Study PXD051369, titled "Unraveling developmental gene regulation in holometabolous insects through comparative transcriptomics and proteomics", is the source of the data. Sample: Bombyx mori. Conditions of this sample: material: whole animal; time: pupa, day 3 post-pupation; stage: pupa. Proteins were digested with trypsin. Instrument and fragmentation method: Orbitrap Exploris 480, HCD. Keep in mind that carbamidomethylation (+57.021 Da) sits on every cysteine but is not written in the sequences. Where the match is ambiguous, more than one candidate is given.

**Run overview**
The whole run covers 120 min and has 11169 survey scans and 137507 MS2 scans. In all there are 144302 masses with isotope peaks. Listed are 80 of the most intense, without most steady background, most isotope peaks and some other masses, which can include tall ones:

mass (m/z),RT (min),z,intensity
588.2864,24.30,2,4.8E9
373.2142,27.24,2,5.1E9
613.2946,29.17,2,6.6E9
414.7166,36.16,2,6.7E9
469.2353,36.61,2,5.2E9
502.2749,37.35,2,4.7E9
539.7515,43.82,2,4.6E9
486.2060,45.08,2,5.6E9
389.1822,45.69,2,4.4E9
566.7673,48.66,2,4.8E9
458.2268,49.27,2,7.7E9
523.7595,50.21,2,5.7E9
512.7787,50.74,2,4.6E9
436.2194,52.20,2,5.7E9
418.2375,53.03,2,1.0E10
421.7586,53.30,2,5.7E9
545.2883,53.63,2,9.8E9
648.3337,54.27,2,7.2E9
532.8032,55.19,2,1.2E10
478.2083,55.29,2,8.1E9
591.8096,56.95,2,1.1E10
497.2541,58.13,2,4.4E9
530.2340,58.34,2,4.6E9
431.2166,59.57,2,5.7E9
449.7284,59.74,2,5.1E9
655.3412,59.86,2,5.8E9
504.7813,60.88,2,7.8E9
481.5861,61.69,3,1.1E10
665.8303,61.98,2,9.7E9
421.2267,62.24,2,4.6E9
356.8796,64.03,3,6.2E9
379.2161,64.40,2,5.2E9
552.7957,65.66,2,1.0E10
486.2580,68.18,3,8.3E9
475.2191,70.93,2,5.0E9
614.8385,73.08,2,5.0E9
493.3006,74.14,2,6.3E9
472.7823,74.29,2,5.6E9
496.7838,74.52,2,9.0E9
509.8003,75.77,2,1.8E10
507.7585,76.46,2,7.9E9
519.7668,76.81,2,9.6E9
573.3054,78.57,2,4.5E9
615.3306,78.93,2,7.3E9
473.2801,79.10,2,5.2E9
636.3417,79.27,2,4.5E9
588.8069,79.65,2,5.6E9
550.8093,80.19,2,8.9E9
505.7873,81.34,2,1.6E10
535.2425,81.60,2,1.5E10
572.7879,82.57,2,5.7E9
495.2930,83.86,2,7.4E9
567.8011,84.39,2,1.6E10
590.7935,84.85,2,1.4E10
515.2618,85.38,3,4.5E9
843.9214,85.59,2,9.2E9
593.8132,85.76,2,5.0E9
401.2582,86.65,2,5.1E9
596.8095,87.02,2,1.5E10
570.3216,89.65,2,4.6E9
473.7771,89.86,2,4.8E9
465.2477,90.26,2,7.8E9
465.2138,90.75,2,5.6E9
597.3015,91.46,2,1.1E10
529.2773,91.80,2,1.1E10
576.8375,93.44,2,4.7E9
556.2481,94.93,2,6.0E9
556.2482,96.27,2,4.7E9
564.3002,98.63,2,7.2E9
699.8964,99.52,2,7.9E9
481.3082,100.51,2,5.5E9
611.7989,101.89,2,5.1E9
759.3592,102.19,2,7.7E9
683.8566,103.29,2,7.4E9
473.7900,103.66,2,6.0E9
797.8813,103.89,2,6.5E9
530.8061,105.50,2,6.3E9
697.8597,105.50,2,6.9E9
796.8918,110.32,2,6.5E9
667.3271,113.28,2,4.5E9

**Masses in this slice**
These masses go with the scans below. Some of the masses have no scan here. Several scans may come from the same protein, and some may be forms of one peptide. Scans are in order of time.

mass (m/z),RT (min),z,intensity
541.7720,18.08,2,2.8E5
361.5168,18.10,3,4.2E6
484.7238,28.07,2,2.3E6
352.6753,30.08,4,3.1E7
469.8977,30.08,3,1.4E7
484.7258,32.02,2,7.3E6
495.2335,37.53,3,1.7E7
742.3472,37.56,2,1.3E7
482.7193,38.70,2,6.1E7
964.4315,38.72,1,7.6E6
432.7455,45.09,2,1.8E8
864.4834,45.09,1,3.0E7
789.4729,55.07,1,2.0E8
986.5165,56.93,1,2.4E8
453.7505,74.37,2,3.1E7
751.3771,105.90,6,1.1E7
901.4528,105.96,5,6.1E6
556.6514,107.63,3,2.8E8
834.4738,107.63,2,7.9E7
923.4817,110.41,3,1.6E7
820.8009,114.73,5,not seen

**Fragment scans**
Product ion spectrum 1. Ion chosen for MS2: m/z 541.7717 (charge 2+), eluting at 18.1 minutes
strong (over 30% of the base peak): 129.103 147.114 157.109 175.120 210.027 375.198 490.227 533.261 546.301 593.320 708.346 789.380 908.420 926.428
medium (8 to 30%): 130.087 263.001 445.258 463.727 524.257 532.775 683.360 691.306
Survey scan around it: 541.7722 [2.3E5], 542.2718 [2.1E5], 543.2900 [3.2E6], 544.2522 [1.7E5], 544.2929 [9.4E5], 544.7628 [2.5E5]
Assigned peaks:
157.109,y1-H2O
175.120,y1
375.198,y3
463.727,y8(2+)
490.227,y4
532.775,p-H2O(2+)
533.261,p-NH3(2+)
593.320,b5
691.306,b6-NH3
708.346,b6
789.380,y7
908.420,b8
926.428,y8
Shortlist: {"RHALDDAER": 0.99}
Source protein: Alpha-actinin, sarcomeric (A0A8R2HQU5)

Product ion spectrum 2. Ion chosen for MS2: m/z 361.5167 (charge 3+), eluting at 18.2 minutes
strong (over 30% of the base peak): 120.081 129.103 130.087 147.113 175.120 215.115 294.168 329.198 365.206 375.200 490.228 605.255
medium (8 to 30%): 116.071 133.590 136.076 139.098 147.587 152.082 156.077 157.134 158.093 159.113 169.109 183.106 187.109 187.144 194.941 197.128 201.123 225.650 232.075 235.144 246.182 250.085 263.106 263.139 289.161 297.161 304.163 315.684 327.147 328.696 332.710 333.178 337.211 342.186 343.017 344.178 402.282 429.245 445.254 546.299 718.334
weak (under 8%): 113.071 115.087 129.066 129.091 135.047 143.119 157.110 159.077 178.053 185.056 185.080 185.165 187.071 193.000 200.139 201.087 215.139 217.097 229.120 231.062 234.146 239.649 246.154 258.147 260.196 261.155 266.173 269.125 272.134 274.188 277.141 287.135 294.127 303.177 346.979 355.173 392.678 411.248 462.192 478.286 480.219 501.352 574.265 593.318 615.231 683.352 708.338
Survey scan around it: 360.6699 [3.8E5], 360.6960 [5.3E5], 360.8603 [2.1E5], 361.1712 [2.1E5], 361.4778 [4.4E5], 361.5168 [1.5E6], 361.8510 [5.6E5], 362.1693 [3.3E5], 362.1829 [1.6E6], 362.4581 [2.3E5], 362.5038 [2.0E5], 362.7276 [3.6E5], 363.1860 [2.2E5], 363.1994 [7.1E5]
The same neutral mass as scan 1, in a different charge state and at about the same time. The peaks in common include that scan's b5, b6, y1, y3 and y4.
Assigned peaks:
147.587,b2(2+)
157.110,y1-H2O
158.093,y1-NH3
175.120,y1
183.106,b3(2+)
239.649,b4(2+)
266.173,a2
277.141,b2-NH3
287.135,y2-NH3
294.127,y5-H2O(2+)
294.168,b2
297.161,b5(2+)
304.163,y2
337.211,a3
365.206,b3
375.200,y3
478.286,b4
490.228,y4
593.318,b5
605.255,y5
708.338,b6
718.334,y6
Shortlist: {"RHALDDAER": 0.99}
Source protein: Alpha-actinin, sarcomeric (A0A8R2HQU5)

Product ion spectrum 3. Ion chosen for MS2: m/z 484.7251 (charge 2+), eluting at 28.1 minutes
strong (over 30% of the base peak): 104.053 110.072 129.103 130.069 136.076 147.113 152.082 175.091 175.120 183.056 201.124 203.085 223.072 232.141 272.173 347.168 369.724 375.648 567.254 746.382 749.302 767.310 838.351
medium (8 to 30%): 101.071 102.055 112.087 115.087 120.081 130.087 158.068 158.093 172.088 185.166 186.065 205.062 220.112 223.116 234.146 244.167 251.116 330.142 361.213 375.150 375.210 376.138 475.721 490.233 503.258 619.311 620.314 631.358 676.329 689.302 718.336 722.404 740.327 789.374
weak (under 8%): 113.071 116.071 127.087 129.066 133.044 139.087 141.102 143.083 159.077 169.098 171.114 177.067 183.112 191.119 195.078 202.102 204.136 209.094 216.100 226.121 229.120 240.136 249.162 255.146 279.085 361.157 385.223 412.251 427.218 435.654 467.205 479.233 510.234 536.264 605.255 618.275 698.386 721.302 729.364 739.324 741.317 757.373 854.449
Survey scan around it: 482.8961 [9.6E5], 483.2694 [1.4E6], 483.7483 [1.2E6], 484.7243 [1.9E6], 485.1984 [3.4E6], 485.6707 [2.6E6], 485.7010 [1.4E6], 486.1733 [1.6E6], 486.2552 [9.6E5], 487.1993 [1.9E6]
Assigned peaks:
102.055,imm(E)
110.072,imm(H)
112.087,imm(R-NH3)
152.082,a1
158.093,y1-NH3
175.120,y1
223.116,a2
251.116,b2
475.721,p-H2O(2+)
479.233,b4
490.233,y4
605.255,y5
718.336,y6
789.374,y7
Shortlist: {"[Acetyl]-HALDDAER": 0.30}
Source protein: Alpha-actinin, sarcomeric (A0A8R2HQU5), if the peptide is right

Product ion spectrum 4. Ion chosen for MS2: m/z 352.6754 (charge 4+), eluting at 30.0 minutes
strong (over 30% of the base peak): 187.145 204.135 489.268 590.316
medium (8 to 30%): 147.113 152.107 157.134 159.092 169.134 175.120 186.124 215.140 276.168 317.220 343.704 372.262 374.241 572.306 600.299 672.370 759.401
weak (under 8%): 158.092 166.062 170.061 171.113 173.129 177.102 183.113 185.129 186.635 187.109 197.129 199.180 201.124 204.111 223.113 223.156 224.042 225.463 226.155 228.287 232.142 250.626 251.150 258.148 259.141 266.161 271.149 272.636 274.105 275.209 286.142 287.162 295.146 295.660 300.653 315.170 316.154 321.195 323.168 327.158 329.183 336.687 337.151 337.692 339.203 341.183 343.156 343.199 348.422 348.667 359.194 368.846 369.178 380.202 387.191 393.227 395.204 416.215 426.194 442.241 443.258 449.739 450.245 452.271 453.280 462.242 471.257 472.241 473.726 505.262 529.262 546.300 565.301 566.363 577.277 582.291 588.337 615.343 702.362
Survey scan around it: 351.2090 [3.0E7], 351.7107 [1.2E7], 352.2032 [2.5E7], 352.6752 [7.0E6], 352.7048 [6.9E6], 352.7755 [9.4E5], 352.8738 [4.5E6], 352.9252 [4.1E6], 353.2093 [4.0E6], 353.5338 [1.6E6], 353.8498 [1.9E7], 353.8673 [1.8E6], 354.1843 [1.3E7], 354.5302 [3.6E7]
Assigned peaks:
158.092,y1-NH3
159.092,imm(W)
175.120,y1
223.113,y3-NH3(2+)
259.141,y2-NH3
266.161,b2
276.168,y2
316.154,b8(3+)
348.422,p-NH3(4+)
416.215,b7(2+)
462.242,y3
473.726,b8(2+)
565.301,b5
577.277,y4
702.362,b6
Shortlist: {"HKADIHEDWTR": 0.90}
Source protein: Alpha-actinin, sarcomeric (A0A8R2HQU5)

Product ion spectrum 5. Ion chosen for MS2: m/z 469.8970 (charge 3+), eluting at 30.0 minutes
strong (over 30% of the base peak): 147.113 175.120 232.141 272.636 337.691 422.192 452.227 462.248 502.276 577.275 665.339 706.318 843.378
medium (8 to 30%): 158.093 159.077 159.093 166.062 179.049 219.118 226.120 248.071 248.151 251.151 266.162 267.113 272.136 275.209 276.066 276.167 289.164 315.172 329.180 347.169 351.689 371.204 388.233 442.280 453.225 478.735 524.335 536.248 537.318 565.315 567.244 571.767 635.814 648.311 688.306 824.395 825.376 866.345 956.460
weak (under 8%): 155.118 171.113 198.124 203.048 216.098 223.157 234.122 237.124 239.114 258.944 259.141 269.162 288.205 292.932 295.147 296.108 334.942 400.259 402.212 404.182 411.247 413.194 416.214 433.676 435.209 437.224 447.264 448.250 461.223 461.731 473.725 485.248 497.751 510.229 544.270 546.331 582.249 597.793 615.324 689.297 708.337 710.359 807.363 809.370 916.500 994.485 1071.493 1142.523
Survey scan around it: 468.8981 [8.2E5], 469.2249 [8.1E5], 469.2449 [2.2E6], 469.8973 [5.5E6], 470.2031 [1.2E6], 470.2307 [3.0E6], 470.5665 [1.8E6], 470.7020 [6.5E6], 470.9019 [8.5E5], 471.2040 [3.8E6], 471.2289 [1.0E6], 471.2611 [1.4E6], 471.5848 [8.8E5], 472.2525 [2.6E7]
The same neutral mass as scan 4, at another charge and at about the same time. The peaks in common include that scan's b2, b5, b7(2+), b8(2+), y1, y2, y3 and y4.
Assigned peaks:
158.093,y1-NH3
159.093,imm(W)
175.120,y1
223.157,int. IH-CO
248.151,b2-H2O
251.151,int. IH
259.141,y2-NH3
266.162,b2
276.167,y2
351.689,b6(2+)
416.214,b7(2+)
422.192,y6(2+)
452.227,b4
462.248,y3
473.725,b8(2+)
478.735,y7(2+)
536.248,y8(2+)
537.318,a5
565.315,b5
571.767,y9(2+)
577.275,y4
635.814,y10(2+)
688.306,y5-H2O
689.297,y5-NH3
706.318,y5
843.378,y6
956.460,y7
1071.493,y8
1142.523,y9
Shortlist: {"HKADIHEDWTR": 0.99}
Source protein: Alpha-actinin, sarcomeric (A0A8R2HQU5)

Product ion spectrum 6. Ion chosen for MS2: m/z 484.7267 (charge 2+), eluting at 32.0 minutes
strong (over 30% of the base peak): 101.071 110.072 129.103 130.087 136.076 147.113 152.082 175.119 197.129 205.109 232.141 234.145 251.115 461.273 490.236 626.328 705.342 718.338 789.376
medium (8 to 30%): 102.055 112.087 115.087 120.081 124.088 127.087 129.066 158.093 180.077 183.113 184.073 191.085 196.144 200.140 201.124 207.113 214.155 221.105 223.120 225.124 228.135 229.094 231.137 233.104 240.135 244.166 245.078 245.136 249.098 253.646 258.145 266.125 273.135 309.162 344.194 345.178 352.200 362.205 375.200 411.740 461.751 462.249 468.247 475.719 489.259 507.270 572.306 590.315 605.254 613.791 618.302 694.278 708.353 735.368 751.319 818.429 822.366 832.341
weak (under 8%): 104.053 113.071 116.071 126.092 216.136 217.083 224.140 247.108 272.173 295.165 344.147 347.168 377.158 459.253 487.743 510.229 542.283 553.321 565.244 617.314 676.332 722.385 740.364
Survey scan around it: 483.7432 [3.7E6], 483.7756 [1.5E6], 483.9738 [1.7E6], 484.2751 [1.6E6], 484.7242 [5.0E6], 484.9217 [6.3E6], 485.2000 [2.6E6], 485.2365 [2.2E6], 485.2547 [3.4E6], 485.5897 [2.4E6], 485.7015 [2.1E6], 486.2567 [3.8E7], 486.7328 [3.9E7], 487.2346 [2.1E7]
Relative to scan 2, this peptide measures about 114.09 Da lighter. The peaks in common include that scan's y1, y3, y5 and y6. Moved by the same mass: scan 2's b2 to 180.077 (b1 here), b3 to 251.115 (b2 here).
Assigned peaks:
102.055,imm(E)
110.072,imm(H)
112.087,imm(R-NH3)
152.082,a1
158.093,y1-NH3
175.119,y1
180.077,b1
223.120,a2
233.104,b2-H2O
251.115,b2
344.147,int. LDD
375.200,y3
475.719,p-H2O(2+)
605.254,y5
718.338,y6
789.376,y7
Shortlist: {"[Acetyl]-HALDDAER": 0.90}
Source protein: Alpha-actinin, sarcomeric (A0A8R2HQU5)

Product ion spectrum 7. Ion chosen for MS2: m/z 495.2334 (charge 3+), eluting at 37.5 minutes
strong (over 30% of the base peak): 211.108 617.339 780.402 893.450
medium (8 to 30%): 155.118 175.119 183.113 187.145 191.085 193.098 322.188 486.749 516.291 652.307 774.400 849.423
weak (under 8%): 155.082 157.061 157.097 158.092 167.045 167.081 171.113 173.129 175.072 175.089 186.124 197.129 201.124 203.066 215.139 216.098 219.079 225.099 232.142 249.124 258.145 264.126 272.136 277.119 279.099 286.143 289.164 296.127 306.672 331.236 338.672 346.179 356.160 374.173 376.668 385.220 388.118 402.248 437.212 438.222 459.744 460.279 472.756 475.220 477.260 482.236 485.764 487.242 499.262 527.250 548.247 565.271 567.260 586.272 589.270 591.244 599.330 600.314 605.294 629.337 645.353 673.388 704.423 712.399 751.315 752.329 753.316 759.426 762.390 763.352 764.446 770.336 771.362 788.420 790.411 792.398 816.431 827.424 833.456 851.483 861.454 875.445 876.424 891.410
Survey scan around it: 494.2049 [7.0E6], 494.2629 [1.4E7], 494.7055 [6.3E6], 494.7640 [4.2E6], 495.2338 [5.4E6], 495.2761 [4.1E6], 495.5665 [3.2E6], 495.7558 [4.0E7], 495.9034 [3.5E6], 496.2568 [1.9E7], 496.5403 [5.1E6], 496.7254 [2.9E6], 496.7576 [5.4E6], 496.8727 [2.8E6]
Assigned peaks:
158.092,y1-NH3
175.119,y1
186.124,b2
296.127,b5(2+)
322.188,y2
437.212,y3
438.222,y7-H2O(2+)
527.250,b5-CH4SO
548.247,y4-NH3
565.271,y4
591.244,b5
652.307,y5
875.445,y7-H2O
876.424,y7-NH3
893.450,y7
Shortlist: {"GKEEM[Oxidation]LQSQDFR": 0.99}
Source protein: Alpha-actinin, sarcomeric (A0A8R2HQU5)
Probably mixed in: SDDNVEALK/2 at m/z 495.74, with b2 203.066, y3 331.236, y4 460.279, y6 673.388, y7 788.420

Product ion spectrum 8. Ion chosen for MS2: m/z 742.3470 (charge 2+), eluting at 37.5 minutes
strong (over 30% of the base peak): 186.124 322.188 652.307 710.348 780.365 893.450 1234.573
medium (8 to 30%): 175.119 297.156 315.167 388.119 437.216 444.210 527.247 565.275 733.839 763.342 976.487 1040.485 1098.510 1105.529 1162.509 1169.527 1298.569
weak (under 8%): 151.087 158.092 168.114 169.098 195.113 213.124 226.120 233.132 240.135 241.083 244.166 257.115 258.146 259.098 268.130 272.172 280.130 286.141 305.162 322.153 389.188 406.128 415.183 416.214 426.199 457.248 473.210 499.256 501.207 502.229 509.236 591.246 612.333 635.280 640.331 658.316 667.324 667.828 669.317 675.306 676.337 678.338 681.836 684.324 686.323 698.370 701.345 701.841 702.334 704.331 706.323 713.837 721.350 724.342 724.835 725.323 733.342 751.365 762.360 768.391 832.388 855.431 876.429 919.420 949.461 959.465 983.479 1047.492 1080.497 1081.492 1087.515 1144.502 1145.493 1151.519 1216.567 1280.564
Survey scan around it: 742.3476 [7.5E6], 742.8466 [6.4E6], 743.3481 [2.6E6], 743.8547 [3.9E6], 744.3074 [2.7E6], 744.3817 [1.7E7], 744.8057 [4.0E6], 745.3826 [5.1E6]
Same neutral mass as scan 7, in a different charge state and at about the same time. Shared peaks include that scan's b2, b5, y1, y2, y3, y4, y5 and y7.
Assigned peaks:
158.092,y1-NH3
168.114,b2-H2O
169.098,b2-NH3
175.119,y1
186.124,b2
240.135,int. KE-H2O
258.146,int. KE
297.156,b3-H2O
305.162,y2-NH3
315.167,b3
322.188,y2
388.119,int. EEM[Oxidation]-H2O
389.188,int. M[Oxidation]LQ
406.128,int. EEM[Oxidation]
416.214,a4
426.199,b4-H2O
437.216,y3
444.210,b4
527.247,b5-CH4SO
565.275,y4
591.246,b5
635.280,y5-NH3
640.331,b6-CH4SO
652.307,y5
676.337,a6
681.836,y11-CH4SO(2+)
686.323,b6-H2O
704.331,b6
710.348,p-CH4SO(2+)
713.837,y11(2+)
733.342,p-H2O(2+)
733.839,p-NH3(2+)
762.360,y6-H2O
763.342,y6-NH3
768.391,b7-CH4SO
780.365,y6
832.388,b7
876.429,y7-NH3
893.450,y7
919.420,b8
976.487,y8-CH4SO
983.479,b9-CH4SO
1040.485,y8
1098.510,b10-CH4SO
1105.529,y9-CH4SO
1144.502,b10-H2O
1151.519,y9-H2O
1162.509,b10
1169.527,y9
1234.573,y10-CH4SO
1280.564,y10-H2O
1298.569,y10
Shortlist: {"GKEEM[Oxidation]LQSQDFR": 0.99}
Source protein: Alpha-actinin, sarcomeric (A0A8R2HQU5)

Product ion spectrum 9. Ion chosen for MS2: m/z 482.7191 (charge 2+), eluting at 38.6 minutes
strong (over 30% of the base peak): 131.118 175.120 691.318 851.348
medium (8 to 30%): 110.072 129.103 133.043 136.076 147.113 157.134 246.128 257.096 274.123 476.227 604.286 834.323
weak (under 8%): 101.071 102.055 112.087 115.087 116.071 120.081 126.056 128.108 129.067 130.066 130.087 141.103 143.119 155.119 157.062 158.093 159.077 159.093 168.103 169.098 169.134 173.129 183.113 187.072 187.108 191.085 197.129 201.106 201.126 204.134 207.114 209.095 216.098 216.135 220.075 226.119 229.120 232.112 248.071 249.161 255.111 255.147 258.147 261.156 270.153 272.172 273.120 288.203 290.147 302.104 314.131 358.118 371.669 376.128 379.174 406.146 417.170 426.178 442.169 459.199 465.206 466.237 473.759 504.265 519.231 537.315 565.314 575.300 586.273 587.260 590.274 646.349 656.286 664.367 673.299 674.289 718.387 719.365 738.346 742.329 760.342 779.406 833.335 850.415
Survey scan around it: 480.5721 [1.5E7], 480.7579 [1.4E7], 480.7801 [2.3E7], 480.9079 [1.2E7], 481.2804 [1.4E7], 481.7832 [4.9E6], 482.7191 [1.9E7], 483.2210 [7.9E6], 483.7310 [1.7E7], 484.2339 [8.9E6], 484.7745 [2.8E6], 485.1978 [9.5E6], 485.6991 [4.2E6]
Assigned peaks:
101.071,imm(Q)
112.087,imm(R-NH3)
133.043,imm(C(cam))
158.093,y1-NH3
159.093,imm(W)
175.120,y1
216.098,int. SQ
220.075,int. CS-CO
246.128,a2
248.071,int. CS
273.120,y2-NH3
274.123,b2
290.147,y2
358.118,int. CSQ-H2O
376.128,int. CSQ
417.170,y6-H2O(2+)
426.178,y6(2+)
459.199,y3-NH3
476.227,y3
586.273,y4-H2O
587.260,y4-NH3
604.286,y4
674.289,y5-NH3
691.318,y5
833.335,y6-H2O
834.323,y6-NH3
851.348,y6
Shortlist: {"ICSQWDR": 0.99}
Source protein: Alpha-actinin, sarcomeric (A0A8R2HQU5)

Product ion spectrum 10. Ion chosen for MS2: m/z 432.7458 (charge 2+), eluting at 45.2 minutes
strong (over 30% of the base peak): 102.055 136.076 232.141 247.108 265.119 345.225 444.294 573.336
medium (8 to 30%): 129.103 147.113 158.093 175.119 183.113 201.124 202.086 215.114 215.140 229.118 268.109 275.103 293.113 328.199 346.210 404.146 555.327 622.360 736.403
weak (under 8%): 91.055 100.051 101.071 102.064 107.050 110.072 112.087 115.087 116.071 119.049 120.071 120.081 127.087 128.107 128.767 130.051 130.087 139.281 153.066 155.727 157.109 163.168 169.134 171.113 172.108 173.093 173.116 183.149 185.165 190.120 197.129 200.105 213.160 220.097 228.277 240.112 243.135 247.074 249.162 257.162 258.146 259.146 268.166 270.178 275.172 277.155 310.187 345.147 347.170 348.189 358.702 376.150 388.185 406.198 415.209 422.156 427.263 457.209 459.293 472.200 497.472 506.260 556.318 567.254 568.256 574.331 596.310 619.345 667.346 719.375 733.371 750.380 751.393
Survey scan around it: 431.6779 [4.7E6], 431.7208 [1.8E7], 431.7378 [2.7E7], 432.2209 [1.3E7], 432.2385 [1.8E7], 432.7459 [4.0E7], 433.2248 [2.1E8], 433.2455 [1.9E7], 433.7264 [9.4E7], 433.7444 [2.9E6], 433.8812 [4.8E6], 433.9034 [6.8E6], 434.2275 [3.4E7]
Assigned peaks:
101.071,imm(Q)
102.055,imm(E)
129.103,y1-H2O
130.087,y1-NH3
136.076,imm(Y)
147.113,y1
215.140,a2
243.135,b2
257.162,y2-H2O
258.146,y2-NH3
275.172,y2
328.199,y3-H2O
346.210,y3
388.185,b3-H2O
406.198,b3
459.293,y4
622.360,y5
751.393,y6
Shortlist: {"LEYLAQK": 0.90}
Source protein: Alpha-actinin, sarcomeric (A0A8R2HQU5)
Probably mixed in: EYEVIGR/2 at m/z 433.22, with y1 175.119, y2 232.141, b2 293.113, y3 345.225, b3 422.156, y4 444.294, y5 573.336, y6 736.403

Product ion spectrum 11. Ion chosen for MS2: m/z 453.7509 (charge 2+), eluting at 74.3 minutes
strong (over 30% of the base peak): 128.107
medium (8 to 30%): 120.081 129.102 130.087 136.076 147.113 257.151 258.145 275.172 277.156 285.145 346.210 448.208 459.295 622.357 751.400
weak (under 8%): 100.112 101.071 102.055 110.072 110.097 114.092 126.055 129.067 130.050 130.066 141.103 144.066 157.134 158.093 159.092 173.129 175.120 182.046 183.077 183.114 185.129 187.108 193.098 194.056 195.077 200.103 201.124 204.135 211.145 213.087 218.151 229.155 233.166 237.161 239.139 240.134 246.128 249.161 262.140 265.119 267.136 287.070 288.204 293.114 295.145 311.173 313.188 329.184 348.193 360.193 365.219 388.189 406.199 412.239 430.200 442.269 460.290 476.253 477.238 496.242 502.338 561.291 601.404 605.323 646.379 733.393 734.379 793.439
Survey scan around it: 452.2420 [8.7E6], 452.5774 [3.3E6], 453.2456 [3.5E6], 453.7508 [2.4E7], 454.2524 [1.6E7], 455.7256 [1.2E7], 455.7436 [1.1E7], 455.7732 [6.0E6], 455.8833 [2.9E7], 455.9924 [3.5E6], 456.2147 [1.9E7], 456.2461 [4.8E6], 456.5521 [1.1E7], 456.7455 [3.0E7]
Relative to scan 10, the neutral mass is about 42.01 Da heavier. Shared peaks include scan 10's y1, y2, y3, y4, y5 and y6. Shifted by that mass: that scan's b2 to 285.145, b3 to 448.208.
Assigned peaks:
101.071,imm(Q)
102.055,imm(E)
128.107,a1
129.102,y1-H2O
130.087,y1-NH3
136.076,imm(Y)
147.113,y1
157.134,int. LA-CO
185.129,int. LA
200.103,int. AQ
249.161,int. YL-CO
257.151,a2
258.145,y2-NH3
265.119,int. EY-CO
267.136,b2-H2O
275.172,y2
277.156,int. YL
285.145,b2
293.114,int. EY
313.188,int. LAQ
329.184,y3-NH3
346.210,y3
348.193,int. YLA
388.189,int. EYL-H2O
406.199,int. EYL
430.200,b3-H2O
442.269,y4-NH3
448.208,b3
459.295,y4
476.253,int. YLAQ
477.238,int. EYLA
561.291,b4
622.357,y5
733.393,y6-H2O
734.379,y6-NH3
751.400,y6
Shortlist: {"[Acetyl]-LEYLAQK": 0.85}
Source protein: Alpha-actinin, sarcomeric (A0A8R2HQU5)

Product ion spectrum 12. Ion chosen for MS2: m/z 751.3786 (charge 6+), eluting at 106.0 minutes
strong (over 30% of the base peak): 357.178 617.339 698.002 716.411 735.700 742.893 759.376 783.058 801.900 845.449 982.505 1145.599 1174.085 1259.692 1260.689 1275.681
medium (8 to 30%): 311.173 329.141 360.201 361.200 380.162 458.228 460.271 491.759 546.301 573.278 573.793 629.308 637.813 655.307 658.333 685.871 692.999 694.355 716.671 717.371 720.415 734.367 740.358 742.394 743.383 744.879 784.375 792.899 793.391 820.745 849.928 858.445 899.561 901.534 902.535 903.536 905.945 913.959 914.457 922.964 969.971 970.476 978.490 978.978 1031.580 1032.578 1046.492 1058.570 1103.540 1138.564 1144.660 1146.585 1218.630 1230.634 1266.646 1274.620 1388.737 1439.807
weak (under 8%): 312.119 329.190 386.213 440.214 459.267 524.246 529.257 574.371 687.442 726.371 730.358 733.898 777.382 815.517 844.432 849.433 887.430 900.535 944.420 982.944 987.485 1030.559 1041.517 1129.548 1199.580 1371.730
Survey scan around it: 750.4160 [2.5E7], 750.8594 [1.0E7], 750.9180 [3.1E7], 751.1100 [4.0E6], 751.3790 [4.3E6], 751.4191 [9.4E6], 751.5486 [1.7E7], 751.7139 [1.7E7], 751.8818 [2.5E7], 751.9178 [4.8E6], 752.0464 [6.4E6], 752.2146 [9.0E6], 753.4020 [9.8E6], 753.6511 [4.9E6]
Assigned peaks:
357.178,int. VEQ
360.201,y3
458.228,int. ELNT
459.267,y4
491.759,y9(2+)
529.257,b9(2+)
546.301,y5
617.339,y6
629.308,y11-NH3(2+)
637.813,y11(2+)
655.307,b17(3+)
658.333,y17(3+)
694.355,y12(2+)
698.002,b18(3+)
716.411,y7
735.700,b19(3+)
743.383,y20(3+)
744.879,y13(2+)
759.376,b20(3+)
783.058,b21(3+)
792.899,y14-H2O(2+)
793.391,y14-NH3(2+)
801.900,y14(2+)
820.745,b22(3+)
844.432,b23(3+)
845.449,y8
849.433,y15-H2O(2+)
849.928,y15-NH3(2+)
858.445,y15(2+)
913.959,y16-H2O(2+)
914.457,y16-NH3(2+)
922.964,y16(2+)
944.420,b8
978.490,y17-NH3(2+)
982.505,y9
1046.492,b18(2+)
1129.548,b20-H2O(2+)
1138.564,b20(2+)
1174.085,b21(2+)
1199.580,b11
1230.634,b22(2+)
1274.620,y11
Shortlist: {"KHEAFESDLAAHQDRVEQIAAIAQELNTLEYHEVASVNAR": 0.99}
Source protein: Alpha-actinin, sarcomeric (A0A8R2HQU5)

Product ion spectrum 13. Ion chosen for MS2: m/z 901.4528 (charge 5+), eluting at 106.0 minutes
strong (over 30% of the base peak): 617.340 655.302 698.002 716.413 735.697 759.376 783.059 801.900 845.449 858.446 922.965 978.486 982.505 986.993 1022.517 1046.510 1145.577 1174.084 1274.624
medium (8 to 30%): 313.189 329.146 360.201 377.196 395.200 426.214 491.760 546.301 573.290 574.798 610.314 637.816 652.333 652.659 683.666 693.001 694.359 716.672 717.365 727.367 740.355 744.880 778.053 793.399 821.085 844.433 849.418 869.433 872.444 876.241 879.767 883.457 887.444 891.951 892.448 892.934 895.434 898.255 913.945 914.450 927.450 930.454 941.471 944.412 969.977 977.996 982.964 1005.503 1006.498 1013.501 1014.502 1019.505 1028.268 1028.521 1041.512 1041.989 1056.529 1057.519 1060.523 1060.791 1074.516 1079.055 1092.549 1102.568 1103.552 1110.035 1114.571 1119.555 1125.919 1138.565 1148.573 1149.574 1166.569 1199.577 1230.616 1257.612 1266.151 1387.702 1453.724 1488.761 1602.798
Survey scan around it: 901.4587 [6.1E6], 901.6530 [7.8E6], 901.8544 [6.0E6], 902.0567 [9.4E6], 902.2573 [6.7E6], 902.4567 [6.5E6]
Same neutral mass as scan 12, at another charge and at about the same time. The peaks in common include scan 12's y9(2+), y11, y11(2+), y12(2+), y13(2+), y14(2+), y15(2+) and y16(2+).
Assigned peaks:
313.189,int. QIA
329.146,int. AQE
360.201,y3
377.196,b3-H2O
395.200,b3
491.760,y9(2+)
546.301,y5
573.290,y10(2+)
617.340,y6
637.816,y11(2+)
694.359,y12(2+)
698.002,b18(3+)
716.413,y7
735.697,b19(3+)
744.880,y13(2+)
759.376,b20(3+)
783.059,b21(3+)
793.399,y14-NH3(2+)
801.900,y14(2+)
844.433,b23(3+)
845.449,y8
858.446,y15(2+)
913.945,y16-H2O(2+)
914.450,y16-NH3(2+)
922.965,y16(2+)
944.412,b8
977.996,y17-H2O(2+)
978.486,y17-NH3(2+)
982.505,y9
986.993,y17(2+)
1013.501,y18-H2O(2+)
1022.517,y18(2+)
1046.510,b18(2+)
1056.529,y28(3+)
1057.519,b9
1079.055,y19(2+)
1114.571,y20(2+)
1125.919,y30(3+)
1138.565,b20(2+)
1145.577,y10
1149.574,y31(3+)
1174.084,b21(2+)
1199.577,b11
1230.616,b22(2+)
1257.612,b23-NH3(2+)
1266.151,b23(2+)
1274.624,y11
1387.702,y12
1488.761,y13
1602.798,y14
Shortlist: {"KHEAFESDLAAHQDRVEQIAAIAQELNTLEYHEVASVNAR": 0.99}
Source protein: Alpha-actinin, sarcomeric (A0A8R2HQU5)

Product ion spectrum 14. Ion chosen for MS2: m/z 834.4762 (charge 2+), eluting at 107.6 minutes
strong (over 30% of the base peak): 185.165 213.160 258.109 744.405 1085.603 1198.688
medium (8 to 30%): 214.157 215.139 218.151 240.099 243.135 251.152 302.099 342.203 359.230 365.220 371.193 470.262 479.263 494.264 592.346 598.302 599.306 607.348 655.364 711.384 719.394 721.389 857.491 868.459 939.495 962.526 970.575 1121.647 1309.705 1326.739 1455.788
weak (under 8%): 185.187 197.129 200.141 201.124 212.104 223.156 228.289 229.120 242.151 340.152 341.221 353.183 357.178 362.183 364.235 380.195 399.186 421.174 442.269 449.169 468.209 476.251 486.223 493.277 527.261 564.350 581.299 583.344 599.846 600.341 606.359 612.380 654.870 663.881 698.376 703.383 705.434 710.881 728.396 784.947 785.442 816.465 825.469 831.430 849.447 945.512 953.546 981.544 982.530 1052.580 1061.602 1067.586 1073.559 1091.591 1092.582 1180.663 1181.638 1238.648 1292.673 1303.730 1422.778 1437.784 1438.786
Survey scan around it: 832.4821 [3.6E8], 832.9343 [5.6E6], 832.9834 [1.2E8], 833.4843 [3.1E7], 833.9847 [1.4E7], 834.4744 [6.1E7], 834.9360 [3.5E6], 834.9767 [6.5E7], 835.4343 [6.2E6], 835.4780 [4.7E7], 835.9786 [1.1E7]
Assigned peaks:
185.165,a2
200.141,y2-H2O
201.124,y2-NH3
213.160,b2
214.157,int. QI-CO
215.139,int. LE-CO
218.151,y2
223.156,int. LH-CO
229.120,int. ID
240.099,int. EQ-H2O
242.151,int. QI
243.135,int. LE
251.152,int. LH
258.109,int. EQ
342.203,b3
353.183,int. LEQ-H2O
357.178,int. QID
362.183,int. HLE-H2O
364.235,int. LLH
365.220,y3
371.193,int. LEQ
380.195,int. HLE
442.269,a4
470.262,b4
476.251,y4-H2O
479.263,int. DLLH
486.223,int. EQID
493.277,int. LHLE
494.264,y4
527.261,int. HLEF
583.344,b5
599.846,y10(2+)
607.348,y5
654.870,y11-H2O(2+)
655.364,y11-NH3(2+)
663.881,y11(2+)
698.376,b6
719.394,y12-H2O(2+)
728.396,y12(2+)
744.405,y6
784.947,y13(2+)
785.442,y13(2+) isotope
825.469,p-H2O(2+)
857.491,y7
953.546,y8-NH3
970.575,y8
1061.602,b9
1067.586,y9-H2O
1085.603,y9
1198.688,y10
1303.730,b11
1326.739,y11
1437.784,y12-H2O
1438.786,y12-H2O isotope
1455.788,y12
Shortlist: {"VLEQIDLLHLEFAK": 0.99}
Source protein: Alpha-actinin, sarcomeric (A0A8R2HQU5)

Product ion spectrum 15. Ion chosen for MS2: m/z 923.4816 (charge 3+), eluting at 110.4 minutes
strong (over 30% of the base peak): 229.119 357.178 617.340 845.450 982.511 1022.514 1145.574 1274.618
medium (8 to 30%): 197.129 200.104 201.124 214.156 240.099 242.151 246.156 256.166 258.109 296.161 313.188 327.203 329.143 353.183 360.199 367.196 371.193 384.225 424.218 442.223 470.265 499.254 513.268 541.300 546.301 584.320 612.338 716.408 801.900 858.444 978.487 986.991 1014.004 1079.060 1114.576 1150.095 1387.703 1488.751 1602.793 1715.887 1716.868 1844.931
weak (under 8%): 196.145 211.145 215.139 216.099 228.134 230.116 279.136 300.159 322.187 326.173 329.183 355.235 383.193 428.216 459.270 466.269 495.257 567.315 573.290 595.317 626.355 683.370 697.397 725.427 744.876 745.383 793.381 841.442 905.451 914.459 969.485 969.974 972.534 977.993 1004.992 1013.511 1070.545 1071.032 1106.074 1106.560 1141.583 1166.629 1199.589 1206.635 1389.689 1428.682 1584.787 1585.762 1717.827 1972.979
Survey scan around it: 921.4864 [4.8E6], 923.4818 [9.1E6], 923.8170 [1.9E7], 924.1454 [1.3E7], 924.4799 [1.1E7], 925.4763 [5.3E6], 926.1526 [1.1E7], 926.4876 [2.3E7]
Against scan 13, this peptide measures about 1734.80 Da lighter. Shared peaks include scan 13's y13(2+), y14, y14(2+), y15(2+), y17(2+), y18(2+), y19(2+) and y20(2+).
Assigned peaks:
197.129,int. TL-H2O
200.104,int. AQ
201.124,a2
214.156,int. QI-CO
215.139,int. TL
216.099,int. NT
228.134,int. LN
229.119,b2
230.116,int. EQ-CO
240.099,int. EQ-H2O
242.151,int. QI
246.156,y2
256.166,int. IAA
258.109,int. EQ
300.159,int. EVA
313.188,int. QIA
327.203,int. AAIA
329.183,a3
353.183,int. EQI-H2O
357.178,b3
360.199,y3
371.193,int. EQI
384.225,int. QIAA
459.270,y4
470.265,b4
541.300,b5
546.301,y5
573.290,y10(2+)
595.317,b6-NH3
612.338,b6
617.340,y6
716.408,y7
725.427,b7
744.876,y13(2+)
745.383,y13(2+) isotope
793.381,y14-NH3(2+)
801.900,y14(2+)
845.450,y8
858.444,y15(2+)
914.459,y16-NH3(2+)
977.993,y17-H2O(2+)
978.487,y17-NH3(2+)
982.511,y9
986.991,y17(2+)
1013.511,y18-H2O(2+)
1014.004,y18-NH3(2+)
1022.514,y18(2+)
1070.545,y19-NH3(2+)
1079.060,y19(2+)
1114.576,y20(2+)
1141.583,y21-NH3(2+)
1145.574,y10
1150.095,y21(2+)
1206.635,y22(2+)
1274.618,y11
1387.703,y12
1488.751,y13
1584.787,y14-H2O
1585.762,y14-NH3
1602.793,y14
1715.887,y15
1844.931,y16
1972.979,y17
Shortlist: {"VEQIAAIAQELNTLEYHEVASVNAR": 0.99}
Source protein: Alpha-actinin, sarcomeric (A0A8R2HQU5)

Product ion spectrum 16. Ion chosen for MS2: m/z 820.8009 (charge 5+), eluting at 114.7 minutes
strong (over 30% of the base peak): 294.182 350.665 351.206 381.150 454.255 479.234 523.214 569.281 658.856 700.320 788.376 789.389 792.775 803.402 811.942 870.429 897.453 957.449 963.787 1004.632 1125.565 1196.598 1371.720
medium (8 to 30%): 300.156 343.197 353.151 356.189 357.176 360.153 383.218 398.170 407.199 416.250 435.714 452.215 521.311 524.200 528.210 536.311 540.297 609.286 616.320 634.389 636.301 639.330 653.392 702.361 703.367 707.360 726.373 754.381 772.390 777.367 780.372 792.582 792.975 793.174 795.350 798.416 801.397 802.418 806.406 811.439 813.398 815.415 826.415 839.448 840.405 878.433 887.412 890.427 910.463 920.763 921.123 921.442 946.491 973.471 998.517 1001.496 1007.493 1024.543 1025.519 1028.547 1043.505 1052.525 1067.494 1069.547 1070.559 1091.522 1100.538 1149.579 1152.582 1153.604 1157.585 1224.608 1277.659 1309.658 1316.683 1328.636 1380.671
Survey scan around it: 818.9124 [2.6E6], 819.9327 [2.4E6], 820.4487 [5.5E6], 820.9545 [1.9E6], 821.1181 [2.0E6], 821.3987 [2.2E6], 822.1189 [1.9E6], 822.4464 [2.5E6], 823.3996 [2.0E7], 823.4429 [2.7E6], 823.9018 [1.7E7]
Assigned peaks:
350.665,y6(2+)
383.218,y3
407.199,y7(2+)
435.714,y8(2+)
454.255,y4
479.234,y9(2+)
569.281,y5
700.320,y6
813.398,y7
840.405,y15(2+)
870.429,y8
946.491,y17(2+)
957.449,y9
1052.525,y10-H2O
1070.559,y10
1100.538,y29(3+)
1328.636,y12
Shortlist: {"AAPFNNWLDGTREDLVDM[Oxidation]FIVHTIEEISGLMDAHAR": 0.90}
Source protein: Alpha-actinin, sarcomeric (A0A8R2HQU5)

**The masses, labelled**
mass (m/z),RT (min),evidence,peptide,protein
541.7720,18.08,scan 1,RHALDDAER,"Alpha-actinin, sarcomeric (A0A8R2HQU5)"
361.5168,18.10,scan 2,RHALDDAER,"Alpha-actinin, sarcomeric (A0A8R2HQU5)"
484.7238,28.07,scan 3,[Acetyl]-HALDDAER (only a guess),"Alpha-actinin, sarcomeric (A0A8R2HQU5), if the peptide is right"
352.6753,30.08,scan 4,HKADIHEDWTR,"Alpha-actinin, sarcomeric (A0A8R2HQU5)"
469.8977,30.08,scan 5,HKADIHEDWTR,"Alpha-actinin, sarcomeric (A0A8R2HQU5)"
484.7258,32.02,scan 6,[Acetyl]-HALDDAER,"Alpha-actinin, sarcomeric (A0A8R2HQU5)"
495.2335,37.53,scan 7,GKEEM[Oxidation]LQSQDFR,"Alpha-actinin, sarcomeric (A0A8R2HQU5)"
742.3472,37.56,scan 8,GKEEM[Oxidation]LQSQDFR,"Alpha-actinin, sarcomeric (A0A8R2HQU5)"
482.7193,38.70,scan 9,ICSQWDR,"Alpha-actinin, sarcomeric (A0A8R2HQU5)"
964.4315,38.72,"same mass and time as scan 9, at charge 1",ICSQWDR,"Alpha-actinin, sarcomeric (A0A8R2HQU5)"
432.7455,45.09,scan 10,LEYLAQK,"Alpha-actinin, sarcomeric (A0A8R2HQU5)"
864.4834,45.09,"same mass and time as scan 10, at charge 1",LEYLAQK,"Alpha-actinin, sarcomeric (A0A8R2HQU5)"
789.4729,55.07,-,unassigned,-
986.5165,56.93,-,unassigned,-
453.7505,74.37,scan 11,[Acetyl]-LEYLAQK,"Alpha-actinin, sarcomeric (A0A8R2HQU5)"
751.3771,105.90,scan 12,KHEAFESDLAAHQDRVEQIAAIAQELNTLEYHEVASVNAR,"Alpha-actinin, sarcomeric (A0A8R2HQU5)"
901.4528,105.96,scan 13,KHEAFESDLAAHQDRVEQIAAIAQELNTLEYHEVASVNAR,"Alpha-actinin, sarcomeric (A0A8R2HQU5)"
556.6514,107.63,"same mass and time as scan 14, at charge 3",VLEQIDLLHLEFAK,"Alpha-actinin, sarcomeric (A0A8R2HQU5)"
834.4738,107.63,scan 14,VLEQIDLLHLEFAK,"Alpha-actinin, sarcomeric (A0A8R2HQU5)"
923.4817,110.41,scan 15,VEQIAAIAQELNTLEYHEVASVNAR,"Alpha-actinin, sarcomeric (A0A8R2HQU5)"
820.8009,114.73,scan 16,AAPFNNWLDGTREDLVDM[Oxidation]FIVHTIEEISGLMDAHAR,"Alpha-actinin, sarcomeric (A0A8R2HQU5)"

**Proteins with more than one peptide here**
- Scans 1, 2, 4, 5, 6, 7, 8, 9, 10, 11, 12, 13, 14, 15 and 16: 10 peptides of Alpha-actinin, sarcomeric (A0A8R2HQU5). These scans cover residues 425-431, 434-456, 469-508, 512-518, 527-549 and 551-586 of its 925 residues. Scan 3 may belong here too.